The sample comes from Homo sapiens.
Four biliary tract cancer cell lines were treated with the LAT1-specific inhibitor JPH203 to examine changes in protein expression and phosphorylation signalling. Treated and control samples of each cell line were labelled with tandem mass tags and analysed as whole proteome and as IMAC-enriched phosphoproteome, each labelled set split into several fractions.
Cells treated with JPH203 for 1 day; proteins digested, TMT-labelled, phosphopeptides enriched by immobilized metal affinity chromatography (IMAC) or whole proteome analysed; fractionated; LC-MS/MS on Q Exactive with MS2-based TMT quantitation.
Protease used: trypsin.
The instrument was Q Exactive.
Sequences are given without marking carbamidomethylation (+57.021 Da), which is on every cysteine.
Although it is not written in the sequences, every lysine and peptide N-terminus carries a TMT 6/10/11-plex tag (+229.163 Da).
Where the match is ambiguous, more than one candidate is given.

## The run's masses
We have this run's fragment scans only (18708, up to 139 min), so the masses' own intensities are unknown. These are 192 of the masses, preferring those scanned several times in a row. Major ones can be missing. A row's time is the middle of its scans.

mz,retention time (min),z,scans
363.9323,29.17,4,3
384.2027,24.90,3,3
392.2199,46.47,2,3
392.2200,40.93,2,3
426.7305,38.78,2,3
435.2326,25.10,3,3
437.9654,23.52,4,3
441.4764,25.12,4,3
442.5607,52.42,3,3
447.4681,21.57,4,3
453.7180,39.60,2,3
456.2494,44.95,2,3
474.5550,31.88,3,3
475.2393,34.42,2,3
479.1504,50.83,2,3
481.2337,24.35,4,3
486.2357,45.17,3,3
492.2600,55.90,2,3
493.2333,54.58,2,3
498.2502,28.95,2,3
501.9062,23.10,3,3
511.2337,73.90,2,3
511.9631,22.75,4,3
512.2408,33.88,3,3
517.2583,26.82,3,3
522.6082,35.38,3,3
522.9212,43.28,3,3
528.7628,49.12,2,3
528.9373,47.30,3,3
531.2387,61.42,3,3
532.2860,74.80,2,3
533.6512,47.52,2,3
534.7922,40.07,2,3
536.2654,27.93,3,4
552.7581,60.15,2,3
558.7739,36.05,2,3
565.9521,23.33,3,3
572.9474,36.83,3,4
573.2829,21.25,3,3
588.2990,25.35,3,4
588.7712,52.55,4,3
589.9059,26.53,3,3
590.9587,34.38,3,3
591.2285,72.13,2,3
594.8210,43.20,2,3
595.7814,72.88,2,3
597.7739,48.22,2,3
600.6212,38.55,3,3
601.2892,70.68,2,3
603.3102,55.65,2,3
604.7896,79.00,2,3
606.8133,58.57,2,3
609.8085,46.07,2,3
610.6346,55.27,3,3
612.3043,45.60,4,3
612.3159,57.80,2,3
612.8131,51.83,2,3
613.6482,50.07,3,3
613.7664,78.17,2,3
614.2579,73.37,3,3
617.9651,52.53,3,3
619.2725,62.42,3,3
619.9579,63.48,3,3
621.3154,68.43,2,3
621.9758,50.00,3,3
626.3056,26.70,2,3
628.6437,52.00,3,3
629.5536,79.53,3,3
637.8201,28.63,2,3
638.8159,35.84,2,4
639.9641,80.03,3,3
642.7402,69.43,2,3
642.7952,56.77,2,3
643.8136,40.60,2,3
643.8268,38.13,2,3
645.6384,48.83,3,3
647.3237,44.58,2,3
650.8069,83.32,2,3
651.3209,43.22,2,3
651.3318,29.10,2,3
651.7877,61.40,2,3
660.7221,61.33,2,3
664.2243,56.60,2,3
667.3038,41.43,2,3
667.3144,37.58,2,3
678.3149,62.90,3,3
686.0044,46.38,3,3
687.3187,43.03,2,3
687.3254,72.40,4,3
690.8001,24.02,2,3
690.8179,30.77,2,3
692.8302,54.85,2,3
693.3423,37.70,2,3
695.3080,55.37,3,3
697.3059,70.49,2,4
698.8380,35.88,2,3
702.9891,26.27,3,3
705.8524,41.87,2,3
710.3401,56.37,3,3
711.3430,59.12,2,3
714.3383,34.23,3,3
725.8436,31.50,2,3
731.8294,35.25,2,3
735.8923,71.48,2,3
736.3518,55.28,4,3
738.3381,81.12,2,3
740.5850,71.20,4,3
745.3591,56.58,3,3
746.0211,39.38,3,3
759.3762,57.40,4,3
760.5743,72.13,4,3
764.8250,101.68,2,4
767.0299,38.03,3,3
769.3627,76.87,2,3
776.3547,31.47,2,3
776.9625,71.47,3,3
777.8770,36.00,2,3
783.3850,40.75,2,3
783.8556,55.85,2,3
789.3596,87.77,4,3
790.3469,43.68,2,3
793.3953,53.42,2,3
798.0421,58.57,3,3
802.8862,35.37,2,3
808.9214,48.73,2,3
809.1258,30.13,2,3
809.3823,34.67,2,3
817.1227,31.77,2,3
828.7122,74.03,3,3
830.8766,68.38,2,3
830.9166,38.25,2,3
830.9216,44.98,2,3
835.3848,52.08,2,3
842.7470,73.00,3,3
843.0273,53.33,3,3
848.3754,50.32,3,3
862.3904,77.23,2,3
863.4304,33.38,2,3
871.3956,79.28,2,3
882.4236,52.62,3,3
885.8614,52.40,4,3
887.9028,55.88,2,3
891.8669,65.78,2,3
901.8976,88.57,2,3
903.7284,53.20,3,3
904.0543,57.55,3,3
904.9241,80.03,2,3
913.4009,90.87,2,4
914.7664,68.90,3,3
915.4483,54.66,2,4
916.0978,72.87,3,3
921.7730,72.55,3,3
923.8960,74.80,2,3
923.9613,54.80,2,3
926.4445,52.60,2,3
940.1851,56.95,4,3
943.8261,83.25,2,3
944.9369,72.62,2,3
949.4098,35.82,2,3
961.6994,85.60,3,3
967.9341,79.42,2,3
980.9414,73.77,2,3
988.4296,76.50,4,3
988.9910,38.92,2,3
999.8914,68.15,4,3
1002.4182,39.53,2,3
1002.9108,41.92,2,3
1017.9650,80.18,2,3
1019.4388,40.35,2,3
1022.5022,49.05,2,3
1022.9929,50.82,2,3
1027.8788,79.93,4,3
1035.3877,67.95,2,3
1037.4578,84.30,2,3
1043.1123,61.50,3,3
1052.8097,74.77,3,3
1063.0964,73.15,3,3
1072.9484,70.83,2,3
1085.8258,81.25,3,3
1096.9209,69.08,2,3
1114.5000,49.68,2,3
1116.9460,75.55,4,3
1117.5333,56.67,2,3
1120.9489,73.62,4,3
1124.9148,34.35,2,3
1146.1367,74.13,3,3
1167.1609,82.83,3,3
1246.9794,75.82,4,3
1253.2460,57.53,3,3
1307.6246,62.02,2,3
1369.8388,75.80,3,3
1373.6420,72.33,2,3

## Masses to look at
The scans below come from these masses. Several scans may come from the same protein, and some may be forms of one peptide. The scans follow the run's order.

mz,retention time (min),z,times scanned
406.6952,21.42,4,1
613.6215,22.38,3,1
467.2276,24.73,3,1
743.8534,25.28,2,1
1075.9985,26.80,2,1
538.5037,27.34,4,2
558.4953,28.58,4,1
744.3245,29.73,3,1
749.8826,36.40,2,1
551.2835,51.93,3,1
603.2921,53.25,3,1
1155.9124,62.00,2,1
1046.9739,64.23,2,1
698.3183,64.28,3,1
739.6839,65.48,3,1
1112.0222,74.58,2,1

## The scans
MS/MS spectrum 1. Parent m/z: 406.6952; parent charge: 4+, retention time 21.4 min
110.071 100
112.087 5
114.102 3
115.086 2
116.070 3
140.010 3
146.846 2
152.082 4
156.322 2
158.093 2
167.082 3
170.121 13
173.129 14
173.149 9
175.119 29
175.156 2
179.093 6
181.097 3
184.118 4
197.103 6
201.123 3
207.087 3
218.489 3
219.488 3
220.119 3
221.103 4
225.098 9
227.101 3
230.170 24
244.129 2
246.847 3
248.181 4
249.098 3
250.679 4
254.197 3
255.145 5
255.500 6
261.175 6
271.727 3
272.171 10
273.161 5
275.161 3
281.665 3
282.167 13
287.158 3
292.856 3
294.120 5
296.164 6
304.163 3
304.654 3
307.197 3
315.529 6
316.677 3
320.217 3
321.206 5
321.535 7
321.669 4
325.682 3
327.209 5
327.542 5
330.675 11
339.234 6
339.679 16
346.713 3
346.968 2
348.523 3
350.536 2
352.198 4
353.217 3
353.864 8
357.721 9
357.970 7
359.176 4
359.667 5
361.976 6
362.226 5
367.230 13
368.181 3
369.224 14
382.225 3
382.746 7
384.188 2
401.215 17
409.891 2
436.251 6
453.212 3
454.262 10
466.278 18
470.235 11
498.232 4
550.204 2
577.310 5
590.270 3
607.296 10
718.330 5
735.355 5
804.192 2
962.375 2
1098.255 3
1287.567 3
Peptide call: HSHSIQHS[Phospho]PER
Estimated confidence: very strong
Source protein: Bcl-2-associated transcription factor 1 (BCLAF1, Q9NYF8)
Fragment ions: 110.07 (Imm-H), 112.09 (Imm-R-NH3), 158.09 (y1-NH3), 175.12 (y1), 184.12 (b1++), 230.17 (whole tag), 287.16 (b3-H2O++), 296.16 (b3++), 304.16 (y2), 330.68 (b4-H2O++), 339.23 (a1), 339.68 (b4++), 367.23 (b1), 368.18 (y6-H3PO4++), 384.19 (y3-NH3), 401.22 (y3), 436.25 (b2-H2O), 454.26 (b2), 470.24 (y4-H3PO4), 550.20 (y4-H2O), 607.30 (y5-H3PO4), 735.36 (y6-H3PO4)

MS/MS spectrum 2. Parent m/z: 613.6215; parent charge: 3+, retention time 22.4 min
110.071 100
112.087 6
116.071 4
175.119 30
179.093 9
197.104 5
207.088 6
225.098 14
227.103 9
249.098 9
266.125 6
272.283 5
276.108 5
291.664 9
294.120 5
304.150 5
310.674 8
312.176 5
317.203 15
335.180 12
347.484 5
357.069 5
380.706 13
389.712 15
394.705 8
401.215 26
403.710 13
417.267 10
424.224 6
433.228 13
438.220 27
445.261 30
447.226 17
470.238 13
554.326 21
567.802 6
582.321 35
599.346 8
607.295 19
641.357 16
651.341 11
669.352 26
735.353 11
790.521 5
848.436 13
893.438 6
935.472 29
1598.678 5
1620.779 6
Against scan 1, this peptide measures about 215.09 Da heavier. The peaks in common include that scan's y1 and y3. Moved by the same mass, divided by the ion's charge: that scan's b1 to 582.32 (b3 here), b1++ to 291.66 (b3++ here), b2 to 669.35 (b4 here), b3++ to 403.71 (b5++ here), b4++ to 447.23 (b6++ here).
Peptide call: SQHSHSIQHS[Phospho]PER
Estimated confidence: very strong
Source protein: Bcl-2-associated transcription factor 1 (BCLAF1, Q9NYF8)
Fragment ions: 110.07 (Imm-H), 112.09 (Imm-R-NH3), 175.12 (y1), 197.10 (int HS-CO), 207.09 (int HS-H2O), 225.10 (int HS), 227.10 (int PE), 266.13 (int QH), 291.66 (b3++), 304.15 (y5-H3PO4++), 317.20 (b1), 335.18 (b4++), 394.71 (b5-H2O++), 401.22 (y3), 403.71 (b5++), 417.27 (a2), 438.22 (b6-H2O++), 445.26 (b2), 447.23 (b6++), 470.24 (y4-H3PO4), 554.33 (a3), 567.80 (b8++), 582.32 (b3), 607.30 (y5-H3PO4), 641.36 (a4), 651.34 (b4-H2O), 669.35 (b4), 735.35 (y6-H3PO4), 848.44 (y7-H3PO4), 893.44 (b6), 935.47 (y8-H3PO4)

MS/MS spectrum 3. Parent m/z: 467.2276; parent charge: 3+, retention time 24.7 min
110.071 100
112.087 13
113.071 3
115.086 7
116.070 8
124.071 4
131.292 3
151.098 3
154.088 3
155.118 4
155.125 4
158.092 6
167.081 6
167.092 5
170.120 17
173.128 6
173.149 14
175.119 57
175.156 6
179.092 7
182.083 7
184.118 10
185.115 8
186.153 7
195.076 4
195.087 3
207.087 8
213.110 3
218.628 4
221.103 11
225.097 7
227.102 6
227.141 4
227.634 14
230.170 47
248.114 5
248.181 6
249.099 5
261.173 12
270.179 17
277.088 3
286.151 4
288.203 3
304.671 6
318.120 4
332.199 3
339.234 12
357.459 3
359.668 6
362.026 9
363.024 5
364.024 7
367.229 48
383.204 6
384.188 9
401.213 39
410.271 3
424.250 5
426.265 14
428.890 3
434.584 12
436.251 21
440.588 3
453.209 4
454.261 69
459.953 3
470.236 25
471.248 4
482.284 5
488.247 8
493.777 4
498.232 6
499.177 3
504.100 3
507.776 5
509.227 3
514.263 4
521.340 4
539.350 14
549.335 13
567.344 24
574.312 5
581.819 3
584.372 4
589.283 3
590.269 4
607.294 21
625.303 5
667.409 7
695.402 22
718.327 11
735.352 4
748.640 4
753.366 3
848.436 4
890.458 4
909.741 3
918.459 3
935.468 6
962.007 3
Against scan 1, the neutral mass is about 224.09 Da lighter. Recurring here: scan 1's b1, b1++, b2, y1 and y3. Moved by the same mass, divided by the ion's charge: that scan's b4++ to 227.63 (b2++ here).
Peptide call: HSIQHS[Phospho]PER
Estimated confidence: very strong
Source protein: Bcl-2-associated transcription factor 1 (BCLAF1, Q9NYF8)
Fragment ions: 110.07 (Imm-H), 112.09 (Imm-R-NH3), 158.09 (y1-NH3), 175.12 (y1), 184.12 (b1++), 218.63 (b2-H2O++), 227.10 (int PE), 227.63 (b2++), 230.17 (whole tag), 286.15 (y2-H2O), 339.23 (a1), 367.23 (b1), 383.20 (y3-H2O), 384.19 (y3-NH3), 401.21 (y3), 426.27 (a2), 436.25 (b2-H2O), 454.26 (b2), 470.24 (y4-H3PO4), 539.35 (a3), 549.34 (b3-H2O), 567.34 (b3), 607.29 (y5-H3PO4), 667.41 (a4), 695.40 (b4), 735.35 (y6-H3PO4), 848.44 (y7-H3PO4), 935.47 (y8-H3PO4)

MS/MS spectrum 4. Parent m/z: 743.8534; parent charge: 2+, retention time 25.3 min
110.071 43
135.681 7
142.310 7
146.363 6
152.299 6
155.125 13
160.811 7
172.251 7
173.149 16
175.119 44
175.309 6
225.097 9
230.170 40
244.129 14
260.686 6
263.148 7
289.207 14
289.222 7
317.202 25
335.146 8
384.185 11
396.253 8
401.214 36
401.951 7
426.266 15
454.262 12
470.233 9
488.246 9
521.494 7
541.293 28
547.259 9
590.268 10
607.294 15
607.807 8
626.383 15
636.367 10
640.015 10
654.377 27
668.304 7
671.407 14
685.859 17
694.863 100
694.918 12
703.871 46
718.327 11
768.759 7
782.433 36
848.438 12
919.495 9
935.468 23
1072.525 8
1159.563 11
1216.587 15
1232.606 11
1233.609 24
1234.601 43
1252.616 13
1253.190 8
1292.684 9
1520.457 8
Compared with scan 3, the neutral mass is about 87.03 Da heavier. The peaks in common include that scan's y1 and y3. Moved by the same mass: that scan's b1 to 454.26 (b2 here), b2 to 541.29 (b3 here), b3 to 654.38 (b4 here), b4 to 782.43 (b5 here).
Peptide call: SHSIQHS[Phospho]PER
Estimated confidence: very strong
Source protein: Bcl-2-associated transcription factor 1 (BCLAF1, Q9NYF8)
Fragment ions: 110.07 (Imm-H), 175.12 (y1), 225.10 (int HS), 230.17 (whole tag), 289.21 (a1), 317.20 (b1), 384.19 (y3-NH3), 401.21 (y3), 426.27 (a2), 454.26 (b2), 470.23 (y4-H3PO4), 541.29 (b3), 607.29 (y5-H3PO4), 607.81 (b9-H3PO4++), 626.38 (a4), 636.37 (b4-H2O), 654.38 (b4), 694.86 (p-H3PO4++), 782.43 (b5), 848.44 (y7-H3PO4), 919.50 (b6), 935.47 (y8-H3PO4), 1072.53 (y9-H3PO4)

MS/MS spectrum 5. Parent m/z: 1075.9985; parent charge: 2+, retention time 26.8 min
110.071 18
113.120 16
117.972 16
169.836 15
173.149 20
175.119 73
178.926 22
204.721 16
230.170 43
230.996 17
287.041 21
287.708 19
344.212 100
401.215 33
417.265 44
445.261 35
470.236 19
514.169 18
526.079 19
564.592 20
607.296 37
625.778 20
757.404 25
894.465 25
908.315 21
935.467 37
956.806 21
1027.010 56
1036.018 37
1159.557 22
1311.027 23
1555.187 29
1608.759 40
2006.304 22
Relative to scan 2, this peptide measures about 312.14 Da heavier. Recurring here: that scan's y1 and y3. Moved by the same mass: that scan's b2 to 757.40 (b5 here), b3 to 894.47 (b6 here).
Peptide call: NTPSQHSHSIQHS[Phospho]PER
Estimated confidence: very strong
Source protein: Bcl-2-associated transcription factor 1 (BCLAF1, Q9NYF8)
Fragment ions: 110.07 (Imm-H), 175.12 (y1), 230.17 (whole tag), 344.21 (b1), 401.22 (y3), 417.27 (a2), 445.26 (b2), 470.24 (y4-H3PO4), 607.30 (y5-H3PO4), 757.40 (b5), 894.47 (b6), 935.47 (y8-H3PO4), 1027.01 (p-H3PO4++), 1159.56 (y10-H3PO4), 1608.76 (y14-H3PO4)

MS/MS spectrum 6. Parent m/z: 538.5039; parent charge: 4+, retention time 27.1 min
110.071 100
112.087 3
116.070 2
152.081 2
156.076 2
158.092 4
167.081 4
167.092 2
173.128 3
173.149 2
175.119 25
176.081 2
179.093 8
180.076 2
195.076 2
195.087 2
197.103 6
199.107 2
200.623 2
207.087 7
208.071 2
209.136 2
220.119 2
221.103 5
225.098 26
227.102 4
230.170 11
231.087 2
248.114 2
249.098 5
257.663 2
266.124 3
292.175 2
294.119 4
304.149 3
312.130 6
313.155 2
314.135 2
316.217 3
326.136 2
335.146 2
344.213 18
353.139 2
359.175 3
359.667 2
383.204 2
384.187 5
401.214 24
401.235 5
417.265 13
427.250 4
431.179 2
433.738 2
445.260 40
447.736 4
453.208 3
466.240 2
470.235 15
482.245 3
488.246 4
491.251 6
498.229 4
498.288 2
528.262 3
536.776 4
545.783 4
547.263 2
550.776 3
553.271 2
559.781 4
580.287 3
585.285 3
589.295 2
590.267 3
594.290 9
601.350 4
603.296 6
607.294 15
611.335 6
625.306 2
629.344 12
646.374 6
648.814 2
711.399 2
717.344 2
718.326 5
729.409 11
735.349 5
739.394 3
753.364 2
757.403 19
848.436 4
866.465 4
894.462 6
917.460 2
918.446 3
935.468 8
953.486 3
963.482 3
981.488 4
Same neutral mass as scan 5, at another charge and at about the same time. Shared peaks include scan 5's b1, b2, b5, b6, y1 and y3.
Peptide call: NTPSQHSHSIQHS[Phospho]PER
Estimated confidence: strong
Other possibilities: NTPSQHSHS[Phospho]IQHSPER - very weak
The doubt is over which residue is modified.
Source protein: Bcl-2-associated transcription factor 1 (BCLAF1, Q9NYF8)
Fragment ions for the first candidate: 110.07 (Imm-H), 112.09 (Imm-R-NH3), 158.09 (y1-NH3), 175.12 (y1), 197.10 (int HS-CO), 199.11 (int TP), 207.09 (int HS-H2O), 225.10 (int HS), 227.10 (int PE), 230.17 (whole tag), 266.12 (int QH), 294.12 (int SHS-H2O), 304.15 (y5-H3PO4++), 312.13 (int SHS), 316.22 (a1), 344.21 (b1), 353.14 (y5++), 383.20 (y3-H2O), 384.19 (y3-NH3), 401.21 (y3), 417.27 (a2), 427.25 (b2-H2O), 445.26 (b2), 447.74 (b6++), 466.24 (int HSIQ), 470.24 (y4-H3PO4), 482.25 (b7-H2O++), 491.25 (b7++), 550.78 (b8-H2O++), 559.78 (b8++), 580.29 (y10-H3PO4++), 594.29 (b9-H2O++), 601.35 (a4), 603.30 (b9++), 607.29 (y5-H3PO4), 611.34 (b4-H2O), 629.34 (b4), 648.81 (y11-H3PO4++), 729.41 (a5), 735.35 (y6-H3PO4), 739.39 (b5-H2O), 757.40 (b5), 848.44 (y7-H3PO4), 866.47 (a6), 894.46 (b6), 935.47 (y8-H3PO4), 963.48 (b7-H2O), 981.49 (b7)

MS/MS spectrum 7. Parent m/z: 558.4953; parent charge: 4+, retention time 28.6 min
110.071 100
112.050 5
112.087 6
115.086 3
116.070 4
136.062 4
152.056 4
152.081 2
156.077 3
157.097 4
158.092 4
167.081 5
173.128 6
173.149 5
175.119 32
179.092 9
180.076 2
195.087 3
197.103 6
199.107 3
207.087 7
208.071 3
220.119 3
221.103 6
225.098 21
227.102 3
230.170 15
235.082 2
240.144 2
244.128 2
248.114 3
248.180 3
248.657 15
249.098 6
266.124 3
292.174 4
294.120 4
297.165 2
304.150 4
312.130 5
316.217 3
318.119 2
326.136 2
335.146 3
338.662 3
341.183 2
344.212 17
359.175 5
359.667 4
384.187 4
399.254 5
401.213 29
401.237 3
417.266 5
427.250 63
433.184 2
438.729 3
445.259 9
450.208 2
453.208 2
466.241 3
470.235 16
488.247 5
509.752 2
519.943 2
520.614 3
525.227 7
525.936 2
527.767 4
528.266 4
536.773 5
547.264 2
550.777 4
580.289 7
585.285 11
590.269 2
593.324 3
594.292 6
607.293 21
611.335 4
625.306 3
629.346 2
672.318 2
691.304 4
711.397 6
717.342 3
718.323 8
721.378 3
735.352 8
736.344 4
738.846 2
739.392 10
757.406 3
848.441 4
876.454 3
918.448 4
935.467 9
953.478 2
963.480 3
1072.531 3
Against scan 6, this peptide measures about 79.97 Da heavier. The peaks in common include that scan's b1, y1 and y3. Moved by the same mass: scan 6's b2 to 525.23.
Peptide call: NT[Phospho]PSQHSHSIQHS[Phospho]PER
Estimated confidence: strong
Other possibilities: NTPS[Phospho]QHSHSIQHS[Phospho]PER - very weak; NTPSQHS[Phospho]HSIQHS[Phospho]PER - very weak
The doubt is over which residue is modified.
Source protein: Bcl-2-associated transcription factor 1 (BCLAF1, Q9NYF8)
Fragment ions for the first candidate: 110.07 (Imm-H), 112.09 (Imm-R-NH3), 158.09 (y1-NH3), 175.12 (y1), 197.10 (int HS-CO), 199.11 (int PE-CO), 207.09 (int HS-H2O), 225.10 (int HS), 227.10 (int PE), 230.17 (whole tag), 266.12 (int QH), 294.12 (int SHS-H2O), 304.15 (y5-H3PO4++), 312.13 (int SHS), 316.22 (a1), 344.21 (b1), 384.19 (y3-NH3), 401.21 (y3), 427.25 (b2-H3PO4), 438.73 (b6-H3PO4++), 450.21 (int PSQH), 466.24 (int HSIQ), 470.24 (y4-H3PO4), 525.23 (b2), 536.77 (y9-H3PO4++), 550.78 (b8-H3PO4++), 580.29 (y10-H3PO4++), 594.29 (a3), 607.29 (y5-H3PO4), 611.34 (b4-H3PO4), 691.30 (b4-H2O), 735.35 (y6-H3PO4), 739.39 (b5-H3PO4), 848.44 (y7-H3PO4), 876.45 (b6-H3PO4), 935.47 (y8-H3PO4), 963.48 (b7-H3PO4), 1072.53 (y9-H3PO4)

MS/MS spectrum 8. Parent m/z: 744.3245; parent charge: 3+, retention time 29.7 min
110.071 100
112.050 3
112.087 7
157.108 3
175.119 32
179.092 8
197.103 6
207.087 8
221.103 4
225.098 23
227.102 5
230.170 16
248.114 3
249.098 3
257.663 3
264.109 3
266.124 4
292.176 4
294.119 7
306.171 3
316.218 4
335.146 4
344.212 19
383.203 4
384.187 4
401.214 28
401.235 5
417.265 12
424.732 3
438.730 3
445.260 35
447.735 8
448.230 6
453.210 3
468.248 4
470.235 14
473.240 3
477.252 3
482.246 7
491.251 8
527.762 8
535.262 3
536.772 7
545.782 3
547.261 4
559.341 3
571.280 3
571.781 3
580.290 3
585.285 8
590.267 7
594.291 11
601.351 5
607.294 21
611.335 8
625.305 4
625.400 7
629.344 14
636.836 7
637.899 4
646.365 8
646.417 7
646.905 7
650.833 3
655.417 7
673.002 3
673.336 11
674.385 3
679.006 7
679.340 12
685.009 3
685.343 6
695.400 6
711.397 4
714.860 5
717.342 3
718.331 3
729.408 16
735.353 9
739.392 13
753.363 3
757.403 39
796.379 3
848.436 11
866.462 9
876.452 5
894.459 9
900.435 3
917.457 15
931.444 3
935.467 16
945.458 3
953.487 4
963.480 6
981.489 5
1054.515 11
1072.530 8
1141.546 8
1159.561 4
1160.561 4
Same neutral mass as scan 7, at another charge. A modification may sit on another residue here, which would move the fragments between the two sites. Recurring here: scan 7's b1, y1 and y3.
Peptide call: NTPSQHS[Phospho]HSIQHS[Phospho]PER
Estimated confidence: moderate
Other possibilities: NTPS[Phospho]QHSHSIQHS[Phospho]PER - very weak
The doubt is over which residue is modified.
Source protein: Bcl-2-associated transcription factor 1 (BCLAF1, Q9NYF8)
Fragment ions for the first candidate: 110.07 (Imm-H), 112.09 (Imm-R-NH3), 157.11 (y1-H2O), 175.12 (y1), 197.10 (int HS-CO), 207.09 (int HS-H2O), 225.10 (int HS), 227.10 (int PE), 230.17 (whole tag), 266.12 (int QH), 316.22 (a1), 344.21 (b1), 383.20 (y3-H2O), 384.19 (y3-NH3), 401.21 (y3), 417.27 (a2), 438.73 (b6-H2O++), 445.26 (b2), 447.74 (b6++), 470.24 (y4-H3PO4), 482.25 (b7-H3PO4++), 536.77 (y9-H3PO4++), 594.29 (b9-H3PO4++), 601.35 (a4), 607.29 (y5-H3PO4), 611.34 (b4-H2O), 629.34 (b4), 650.83 (b10-H3PO4++), 714.86 (b11-H3PO4++), 729.41 (a5), 735.35 (y6-H3PO4), 739.39 (b5-H2O), 757.40 (b5), 848.44 (y7-H3PO4), 866.46 (a6), 876.45 (b6-H2O), 894.46 (b6), 935.47 (y8-H3PO4), 963.48 (b7-H3PO4), 1072.53 (y9-H3PO4)

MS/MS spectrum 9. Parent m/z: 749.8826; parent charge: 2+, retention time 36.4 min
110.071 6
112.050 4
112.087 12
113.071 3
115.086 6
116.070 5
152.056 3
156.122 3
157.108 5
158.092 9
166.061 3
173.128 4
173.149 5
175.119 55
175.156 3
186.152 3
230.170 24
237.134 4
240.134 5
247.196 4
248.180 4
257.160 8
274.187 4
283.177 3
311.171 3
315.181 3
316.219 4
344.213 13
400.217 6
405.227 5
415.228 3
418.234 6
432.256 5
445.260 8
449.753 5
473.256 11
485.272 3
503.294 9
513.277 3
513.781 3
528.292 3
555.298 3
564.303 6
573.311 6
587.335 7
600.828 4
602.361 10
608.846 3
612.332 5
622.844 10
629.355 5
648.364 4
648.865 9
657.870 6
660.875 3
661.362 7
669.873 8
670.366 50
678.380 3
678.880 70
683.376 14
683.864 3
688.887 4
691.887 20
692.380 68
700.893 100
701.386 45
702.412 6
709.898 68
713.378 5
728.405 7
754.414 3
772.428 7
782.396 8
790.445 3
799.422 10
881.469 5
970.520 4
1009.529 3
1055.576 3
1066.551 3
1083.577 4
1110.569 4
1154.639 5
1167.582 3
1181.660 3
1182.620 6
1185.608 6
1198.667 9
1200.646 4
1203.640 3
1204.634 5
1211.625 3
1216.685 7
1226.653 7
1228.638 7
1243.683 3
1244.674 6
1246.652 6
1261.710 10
Peptide call: NERTS[Phospho]VAGTVR
Estimated confidence: strong
Source protein: NAD-dependent protein deacetylase sirtuin-1 (SIRT1, Q96EB6)
Fragment ions: 112.09 (Imm-R-NH3), 157.11 (y1-H2O), 158.09 (y1-NH3), 175.12 (y1), 230.17 (whole tag), 257.16 (y2-NH3), 274.19 (y2), 316.22 (a1), 344.21 (b1), 400.22 (b5-H3PO4++), 415.23 (y4-NH3), 432.26 (y4), 445.26 (a2), 449.75 (b6-H3PO4++), 473.26 (b2), 485.27 (b7-H3PO4++), 503.29 (y5), 513.78 (b8-H3PO4++), 564.30 (b9-H3PO4++), 602.36 (y6), 612.33 (b3-NH3), 629.36 (b3), 700.89 (p-H3PO4++), 713.38 (b4-NH3), 772.43 (y8-H3PO4), 799.42 (b5-H3PO4)

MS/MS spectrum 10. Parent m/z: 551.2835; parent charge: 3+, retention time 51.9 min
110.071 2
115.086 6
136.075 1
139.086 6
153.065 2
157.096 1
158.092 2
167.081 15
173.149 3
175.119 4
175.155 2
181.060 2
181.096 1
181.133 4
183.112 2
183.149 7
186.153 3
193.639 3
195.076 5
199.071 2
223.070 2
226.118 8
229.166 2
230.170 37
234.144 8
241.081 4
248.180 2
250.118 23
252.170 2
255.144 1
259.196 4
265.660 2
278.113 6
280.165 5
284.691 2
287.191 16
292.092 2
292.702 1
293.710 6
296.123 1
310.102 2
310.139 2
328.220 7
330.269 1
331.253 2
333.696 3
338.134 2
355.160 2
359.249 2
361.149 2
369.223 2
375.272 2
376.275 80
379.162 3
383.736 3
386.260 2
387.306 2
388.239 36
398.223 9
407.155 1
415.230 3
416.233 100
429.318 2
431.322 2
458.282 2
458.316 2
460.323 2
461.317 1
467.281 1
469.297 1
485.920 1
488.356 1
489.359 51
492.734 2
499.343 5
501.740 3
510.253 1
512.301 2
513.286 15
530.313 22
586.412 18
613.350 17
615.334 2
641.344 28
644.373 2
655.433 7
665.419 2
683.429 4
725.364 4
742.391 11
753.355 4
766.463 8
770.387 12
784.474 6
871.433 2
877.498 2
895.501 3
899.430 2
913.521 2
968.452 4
Peptide call: GEPQEES[Phospho]PLK
Estimated confidence: very strong
Source protein: Bcl-2-associated transcription factor 1 (BCLAF1, Q9NYF8)
Fragment ions: 226.12 (int PQ), 230.17 (whole tag), 259.20 (a1), 287.19 (b1), 293.71 (y3++), 328.22 (y4-H3PO4++), 355.16 (int EPQ), 359.25 (y1-NH3), 376.28 (y1), 388.24 (a2), 398.22 (b2-H2O), 416.23 (b2), 489.36 (y2), 513.29 (b3), 586.41 (y3), 613.35 (a4), 641.34 (b4), 655.43 (y4-H3PO4), 742.39 (a5), 753.36 (b5-NH3), 770.39 (b5), 784.47 (y5-H3PO4), 871.43 (a6), 899.43 (b6), 913.52 (y6-H3PO4), 968.45 (b7-H3PO4)

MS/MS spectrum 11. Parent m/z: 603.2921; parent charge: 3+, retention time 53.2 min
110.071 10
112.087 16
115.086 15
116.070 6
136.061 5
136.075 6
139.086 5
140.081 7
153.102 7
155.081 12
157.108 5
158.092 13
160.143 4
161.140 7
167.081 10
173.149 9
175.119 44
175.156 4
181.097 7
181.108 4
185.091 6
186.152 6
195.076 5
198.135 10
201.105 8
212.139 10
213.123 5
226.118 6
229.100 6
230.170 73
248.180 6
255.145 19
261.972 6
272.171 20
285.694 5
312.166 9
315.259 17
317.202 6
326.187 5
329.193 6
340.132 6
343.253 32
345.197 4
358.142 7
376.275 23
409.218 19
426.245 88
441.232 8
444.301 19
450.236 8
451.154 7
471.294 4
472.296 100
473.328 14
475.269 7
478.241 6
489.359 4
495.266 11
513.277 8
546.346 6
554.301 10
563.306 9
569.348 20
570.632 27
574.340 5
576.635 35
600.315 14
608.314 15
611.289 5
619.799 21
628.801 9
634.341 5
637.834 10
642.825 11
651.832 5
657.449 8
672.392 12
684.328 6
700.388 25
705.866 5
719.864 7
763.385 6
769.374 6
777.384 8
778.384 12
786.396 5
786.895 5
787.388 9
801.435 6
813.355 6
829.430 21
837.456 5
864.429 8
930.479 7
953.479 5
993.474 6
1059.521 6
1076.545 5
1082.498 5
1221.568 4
Peptide call: LEPMETERS[Phospho]PGPR
Estimated confidence: very strong
Source protein: Zinc finger protein 263 (ZNF263, O14978)
Fragment ions: 112.09 (Imm-R-NH3), 155.08 (int PG), 157.11 (y1-H2O), 158.09 (y1-NH3), 175.12 (y1), 201.11 (int PM-CO), 229.10 (int PM), 230.17 (whole tag), 255.15 (y2-NH3), 272.17 (y2), 312.17 (y3-NH3), 315.26 (a1), 326.19 (y6-H3PO4++), 329.19 (y3), 340.13 (int EPM-H2O), 343.25 (b1), 358.14 (int EPM), 409.22 (y4-NH3), 426.25 (y4), 441.23 (y8-H3PO4++), 444.30 (a2), 472.30 (b2), 495.27 (y5-H3PO4), 569.35 (b3), 570.63 (p-H3PO4+++), 608.31 (b8++), 619.80 (y11-H3PO4++), 642.83 (b9-H3PO4++), 672.39 (a4), 684.33 (y12-H3PO4++), 700.39 (b4), 719.86 (b11-H3PO4++), 801.44 (a5), 829.43 (b5), 930.48 (b6), 1059.52 (b7)

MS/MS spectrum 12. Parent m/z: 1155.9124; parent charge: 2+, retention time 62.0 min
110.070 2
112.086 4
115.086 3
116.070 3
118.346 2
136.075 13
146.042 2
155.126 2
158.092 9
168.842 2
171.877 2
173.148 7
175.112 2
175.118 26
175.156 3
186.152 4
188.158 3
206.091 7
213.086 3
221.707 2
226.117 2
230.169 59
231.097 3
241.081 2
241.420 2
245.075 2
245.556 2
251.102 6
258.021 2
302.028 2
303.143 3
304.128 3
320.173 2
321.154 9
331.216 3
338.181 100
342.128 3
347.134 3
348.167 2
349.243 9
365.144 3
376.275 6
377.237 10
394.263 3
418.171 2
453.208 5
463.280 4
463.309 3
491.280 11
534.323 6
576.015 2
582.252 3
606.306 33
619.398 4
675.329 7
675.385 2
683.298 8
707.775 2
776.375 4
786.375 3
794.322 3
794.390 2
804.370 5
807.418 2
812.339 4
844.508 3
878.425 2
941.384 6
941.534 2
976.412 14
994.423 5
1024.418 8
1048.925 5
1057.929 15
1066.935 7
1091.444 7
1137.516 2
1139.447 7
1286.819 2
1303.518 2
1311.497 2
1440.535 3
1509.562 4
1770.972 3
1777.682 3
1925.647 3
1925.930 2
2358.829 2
Peptide call: FNDS[Phospho]EGDDT[Phospho]EETEDYR
Estimated confidence: very strong
Source protein: Bcl-2-associated transcription factor 1 (BCLAF1, Q9NYF8)
Fragment ions: 112.09 (Imm-R-NH3), 136.08 (Imm-Y), 158.09 (y1-NH3), 175.12 (y1), 213.09 (int ET-H2O), 230.17 (whole tag), 231.10 (int ET), 245.08 (int ED), 320.17 (y2-H2O), 321.15 (y2-NH3), 338.18 (y2), 349.24 (a1), 377.24 (b1), 453.21 (y3), 463.28 (a2), 491.28 (b2), 582.25 (y4), 606.31 (b3), 675.33 (b4-H3PO4), 683.30 (y5), 794.32 (y6-H2O), 804.37 (b5-H3PO4), 812.34 (y6), 941.38 (y7), 976.41 (b7-H3PO4), 1024.42 (y8-H3PO4), 1091.44 (b8-H3PO4), 1139.45 (y9-H3PO4), 1311.50 (y11-H3PO4), 1440.54 (y12-H3PO4)

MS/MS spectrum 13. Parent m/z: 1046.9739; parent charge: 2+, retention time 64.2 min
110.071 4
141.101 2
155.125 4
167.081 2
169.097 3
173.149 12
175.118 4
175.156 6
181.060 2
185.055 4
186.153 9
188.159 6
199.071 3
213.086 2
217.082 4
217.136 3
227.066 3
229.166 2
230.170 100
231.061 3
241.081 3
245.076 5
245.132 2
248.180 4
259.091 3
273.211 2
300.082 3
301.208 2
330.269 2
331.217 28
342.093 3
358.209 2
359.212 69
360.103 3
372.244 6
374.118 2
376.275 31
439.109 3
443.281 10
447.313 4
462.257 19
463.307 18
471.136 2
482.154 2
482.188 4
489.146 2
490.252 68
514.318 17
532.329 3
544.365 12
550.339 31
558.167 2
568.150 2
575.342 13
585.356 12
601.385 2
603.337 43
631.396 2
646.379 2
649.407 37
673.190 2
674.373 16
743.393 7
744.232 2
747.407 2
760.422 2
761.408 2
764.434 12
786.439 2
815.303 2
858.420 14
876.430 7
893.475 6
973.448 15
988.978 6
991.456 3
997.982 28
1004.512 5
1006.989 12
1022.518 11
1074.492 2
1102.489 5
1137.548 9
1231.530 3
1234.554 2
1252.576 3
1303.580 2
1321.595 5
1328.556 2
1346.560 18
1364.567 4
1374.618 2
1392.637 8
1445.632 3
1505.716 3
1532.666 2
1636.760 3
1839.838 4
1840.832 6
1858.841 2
Peptide call: EMLAS[Phospho]DDEEDVSSK
Estimated confidence: very strong
Source protein: Nexilin (NEXN, Q0ZGT2)
Fragment ions: 217.08 (int DE-CO), 217.14 (int ML-CO), 227.07 (int DE-H2O), 230.17 (whole tag), 231.06 (int DD), 241.08 (int EE-H2O), 245.08 (int DE), 245.13 (int ML), 259.09 (int EE), 331.22 (a1), 342.09 (int DDE-H2O), 359.21 (b1), 360.10 (int DDE), 374.12 (int DEE), 376.28 (y1), 462.26 (a2), 463.31 (y2), 489.15 (int DDEE), 490.25 (b2), 532.33 (y3-H2O), 550.34 (y3), 575.34 (a3), 603.34 (b3), 631.40 (y4-H2O), 646.38 (a4), 649.41 (y4), 674.37 (b4), 743.39 (b5-H3PO4), 747.41 (y5-NH3), 764.43 (y5), 858.42 (b6-H3PO4), 893.48 (y6), 973.45 (b7-H3PO4), 997.98 (p-H3PO4++), 1004.51 (y7-H2O), 1022.52 (y7), 1102.49 (b8-H3PO4), 1137.55 (y8), 1231.53 (b9-H3PO4), 1234.55 (y9-H2O), 1252.58 (y9), 1321.60 (y10-H3PO4), 1346.56 (b10-H3PO4), 1392.64 (y11-H3PO4), 1445.63 (b11-H3PO4), 1505.72 (y12-H3PO4), 1532.67 (b12-H3PO4), 1636.76 (y13-H3PO4)

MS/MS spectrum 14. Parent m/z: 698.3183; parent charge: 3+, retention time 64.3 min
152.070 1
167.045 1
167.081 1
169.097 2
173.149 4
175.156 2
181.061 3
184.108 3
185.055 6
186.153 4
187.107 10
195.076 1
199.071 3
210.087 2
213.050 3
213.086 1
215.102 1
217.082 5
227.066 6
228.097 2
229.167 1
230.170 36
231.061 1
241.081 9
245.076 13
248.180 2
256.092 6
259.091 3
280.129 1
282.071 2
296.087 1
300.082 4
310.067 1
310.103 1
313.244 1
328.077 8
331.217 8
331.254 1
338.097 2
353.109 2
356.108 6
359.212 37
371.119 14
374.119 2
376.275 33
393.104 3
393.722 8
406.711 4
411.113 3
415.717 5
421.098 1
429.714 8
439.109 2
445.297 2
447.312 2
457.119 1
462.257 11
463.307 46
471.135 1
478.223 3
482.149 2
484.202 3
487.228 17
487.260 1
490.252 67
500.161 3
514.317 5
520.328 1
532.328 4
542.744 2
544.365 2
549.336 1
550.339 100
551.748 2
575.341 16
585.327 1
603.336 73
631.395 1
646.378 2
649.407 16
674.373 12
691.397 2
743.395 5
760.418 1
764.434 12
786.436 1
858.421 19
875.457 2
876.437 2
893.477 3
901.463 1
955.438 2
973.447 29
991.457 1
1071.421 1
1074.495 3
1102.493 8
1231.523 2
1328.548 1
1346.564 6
Same neutral mass as scan 13, in a different charge state and at about the same time. Recurring here: that scan's b3, b4, y1, y2, y3, y4, y5 and y6.
Peptide call: EMLAS[Phospho]DDEEDVSSK
Estimated confidence: very strong
Source protein: Nexilin (NEXN, Q0ZGT2)
Fragment ions: 169.10 (int VS-H2O), 187.11 (int VS), 215.10 (int DV), 217.08 (int DE-CO), 227.07 (int DE-H2O), 230.17 (whole tag), 231.06 (int DD), 241.08 (int EE-H2O), 245.08 (int DE), 259.09 (int EE), 331.22 (a1), 356.11 (int DEE-H2O), 359.21 (b1), 374.12 (int DEE), 376.28 (y1), 445.30 (y2-H2O), 462.26 (a2), 463.31 (y2), 490.25 (b2), 532.33 (y3-H2O), 550.34 (y3), 575.34 (a3), 585.33 (b3-H2O), 603.34 (b3), 631.40 (y4-H2O), 646.38 (a4), 649.41 (y4), 674.37 (b4), 743.40 (b5-H3PO4), 764.43 (y5), 858.42 (b6-H3PO4), 875.46 (y6-H2O), 893.48 (y6), 973.45 (b7-H3PO4), 1071.42 (b7), 1102.49 (b8-H3PO4), 1231.52 (b9-H3PO4), 1346.56 (b10-H3PO4)

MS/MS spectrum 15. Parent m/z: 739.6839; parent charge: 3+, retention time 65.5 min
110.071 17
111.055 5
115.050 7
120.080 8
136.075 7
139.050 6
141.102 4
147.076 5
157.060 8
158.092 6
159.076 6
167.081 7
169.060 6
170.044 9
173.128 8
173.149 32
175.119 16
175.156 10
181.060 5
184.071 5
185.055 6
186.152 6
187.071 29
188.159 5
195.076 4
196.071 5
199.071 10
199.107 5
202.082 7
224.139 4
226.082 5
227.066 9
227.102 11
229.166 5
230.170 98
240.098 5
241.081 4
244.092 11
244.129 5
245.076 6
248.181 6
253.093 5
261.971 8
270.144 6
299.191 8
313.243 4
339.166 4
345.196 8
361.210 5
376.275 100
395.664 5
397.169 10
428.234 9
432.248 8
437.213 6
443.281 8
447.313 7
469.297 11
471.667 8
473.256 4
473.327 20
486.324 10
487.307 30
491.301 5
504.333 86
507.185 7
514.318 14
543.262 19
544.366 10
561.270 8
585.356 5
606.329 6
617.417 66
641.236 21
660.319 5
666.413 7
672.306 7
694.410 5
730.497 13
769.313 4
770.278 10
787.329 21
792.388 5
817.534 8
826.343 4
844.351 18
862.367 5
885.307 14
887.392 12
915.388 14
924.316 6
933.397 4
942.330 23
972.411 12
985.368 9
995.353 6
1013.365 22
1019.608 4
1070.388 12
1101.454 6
Peptide call: S[Phospho]EDEDGAGEGGSSLLQK
Estimated confidence: very strong
Source protein: Protein KRI1 homolog (KRI1, Q8N9T8)
Fragment ions: 115.05 (int GG), 159.08 (int GE-CO), 169.06 (int GE-H2O), 184.07 (int GGS-H2O), 187.07 (int GE), 202.08 (int GGS), 227.07 (int ED-H2O), 230.17 (whole tag), 244.09 (int DGA), 245.08 (int ED), 376.28 (y1), 397.17 (b1), 428.23 (b2-H3PO4), 486.32 (y2-H2O), 487.31 (y2-NH3), 504.33 (y2), 543.26 (b3-H3PO4), 617.42 (y3), 641.24 (b3), 672.31 (b4-H3PO4), 730.50 (y4), 770.28 (b4), 787.33 (b5-H3PO4), 817.53 (y5), 844.35 (b6-H3PO4), 885.31 (b5), 915.39 (b7-H3PO4), 924.32 (b6-H2O), 942.33 (b6), 972.41 (b8-H3PO4), 985.37 (a7), 995.35 (b7-H2O), 1013.37 (b7), 1070.39 (b8), 1101.45 (b9-H3PO4)

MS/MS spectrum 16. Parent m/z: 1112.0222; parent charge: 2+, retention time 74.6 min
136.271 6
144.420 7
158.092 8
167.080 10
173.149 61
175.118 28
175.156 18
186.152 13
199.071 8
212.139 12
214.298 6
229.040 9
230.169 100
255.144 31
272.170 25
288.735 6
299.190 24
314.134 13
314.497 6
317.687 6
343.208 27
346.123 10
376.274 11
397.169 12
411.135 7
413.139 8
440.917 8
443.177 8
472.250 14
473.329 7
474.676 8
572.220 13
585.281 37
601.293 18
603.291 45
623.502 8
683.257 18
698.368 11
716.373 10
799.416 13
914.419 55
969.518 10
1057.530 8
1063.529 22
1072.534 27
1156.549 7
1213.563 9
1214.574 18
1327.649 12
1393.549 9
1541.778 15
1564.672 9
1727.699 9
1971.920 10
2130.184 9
Peptide call: S[Phospho]GGGDLTLGLEPSEEEAPR
Estimated confidence: very strong
Source protein: Receptor tyrosine-protein kinase erbB-2 (ERBB2, P04626)
Fragment ions: 158.09 (y1-NH3), 175.12 (y1), 230.17 (whole tag), 255.14 (y2-NH3), 272.17 (y2), 314.13 (int EPS), 343.21 (y3), 346.12 (int SEE), 397.17 (b1), 443.18 (int EPSE), 472.25 (y4), 572.22 (int PSEEE), 585.28 (b5-H3PO4), 601.29 (y5), 683.26 (b5), 698.37 (b6-H3PO4), 799.42 (b7-H3PO4), 914.42 (y8), 969.52 (b9-H3PO4), 1156.55 (y10), 1213.56 (y11)

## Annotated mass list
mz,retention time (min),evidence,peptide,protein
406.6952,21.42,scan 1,HSHSIQHS[Phospho]PER,BCLAF1
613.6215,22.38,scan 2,SQHSHSIQHS[Phospho]PER,BCLAF1
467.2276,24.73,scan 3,HSIQHS[Phospho]PER,BCLAF1
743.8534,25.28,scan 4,SHSIQHS[Phospho]PER,BCLAF1
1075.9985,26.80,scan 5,NTPSQHSHSIQHS[Phospho]PER,BCLAF1
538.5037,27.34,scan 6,NTPSQHSHSIQHS[Phospho]PER (site uncertain),BCLAF1
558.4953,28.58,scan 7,NT[Phospho]PSQHSHSIQHS[Phospho]PER (site uncertain),BCLAF1
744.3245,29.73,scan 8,NTPSQHS[Phospho]HSIQHS[Phospho]PER (site uncertain),BCLAF1
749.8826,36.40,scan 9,NERTS[Phospho]VAGTVR,SIRT1
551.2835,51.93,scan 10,GEPQEES[Phospho]PLK,BCLAF1
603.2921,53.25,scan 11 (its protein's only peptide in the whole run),LEPMETERS[Phospho]PGPR,ZNF263 (rests on one peptide)
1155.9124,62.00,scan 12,FNDS[Phospho]EGDDT[Phospho]EETEDYR,BCLAF1
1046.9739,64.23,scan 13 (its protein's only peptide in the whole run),EMLAS[Phospho]DDEEDVSSK,NEXN (rests on one peptide)
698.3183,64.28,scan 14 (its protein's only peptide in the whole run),EMLAS[Phospho]DDEEDVSSK,NEXN (rests on one peptide)
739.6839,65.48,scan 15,S[Phospho]EDEDGAGEGGSSLLQK,KRI1
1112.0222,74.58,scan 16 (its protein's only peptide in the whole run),S[Phospho]GGGDLTLGLEPSEEEAPR,ERBB2 (rests on one peptide)

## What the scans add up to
- Scans 1, 2, 3, 4, 5, 6, 7, 8, 10 and 12: 7 peptides of Bcl-2-associated transcription factor 1 (BCLAF1, Q9NYF8). These scans cover residues 171-180, 256-271 and 394-409 of its 920 residues.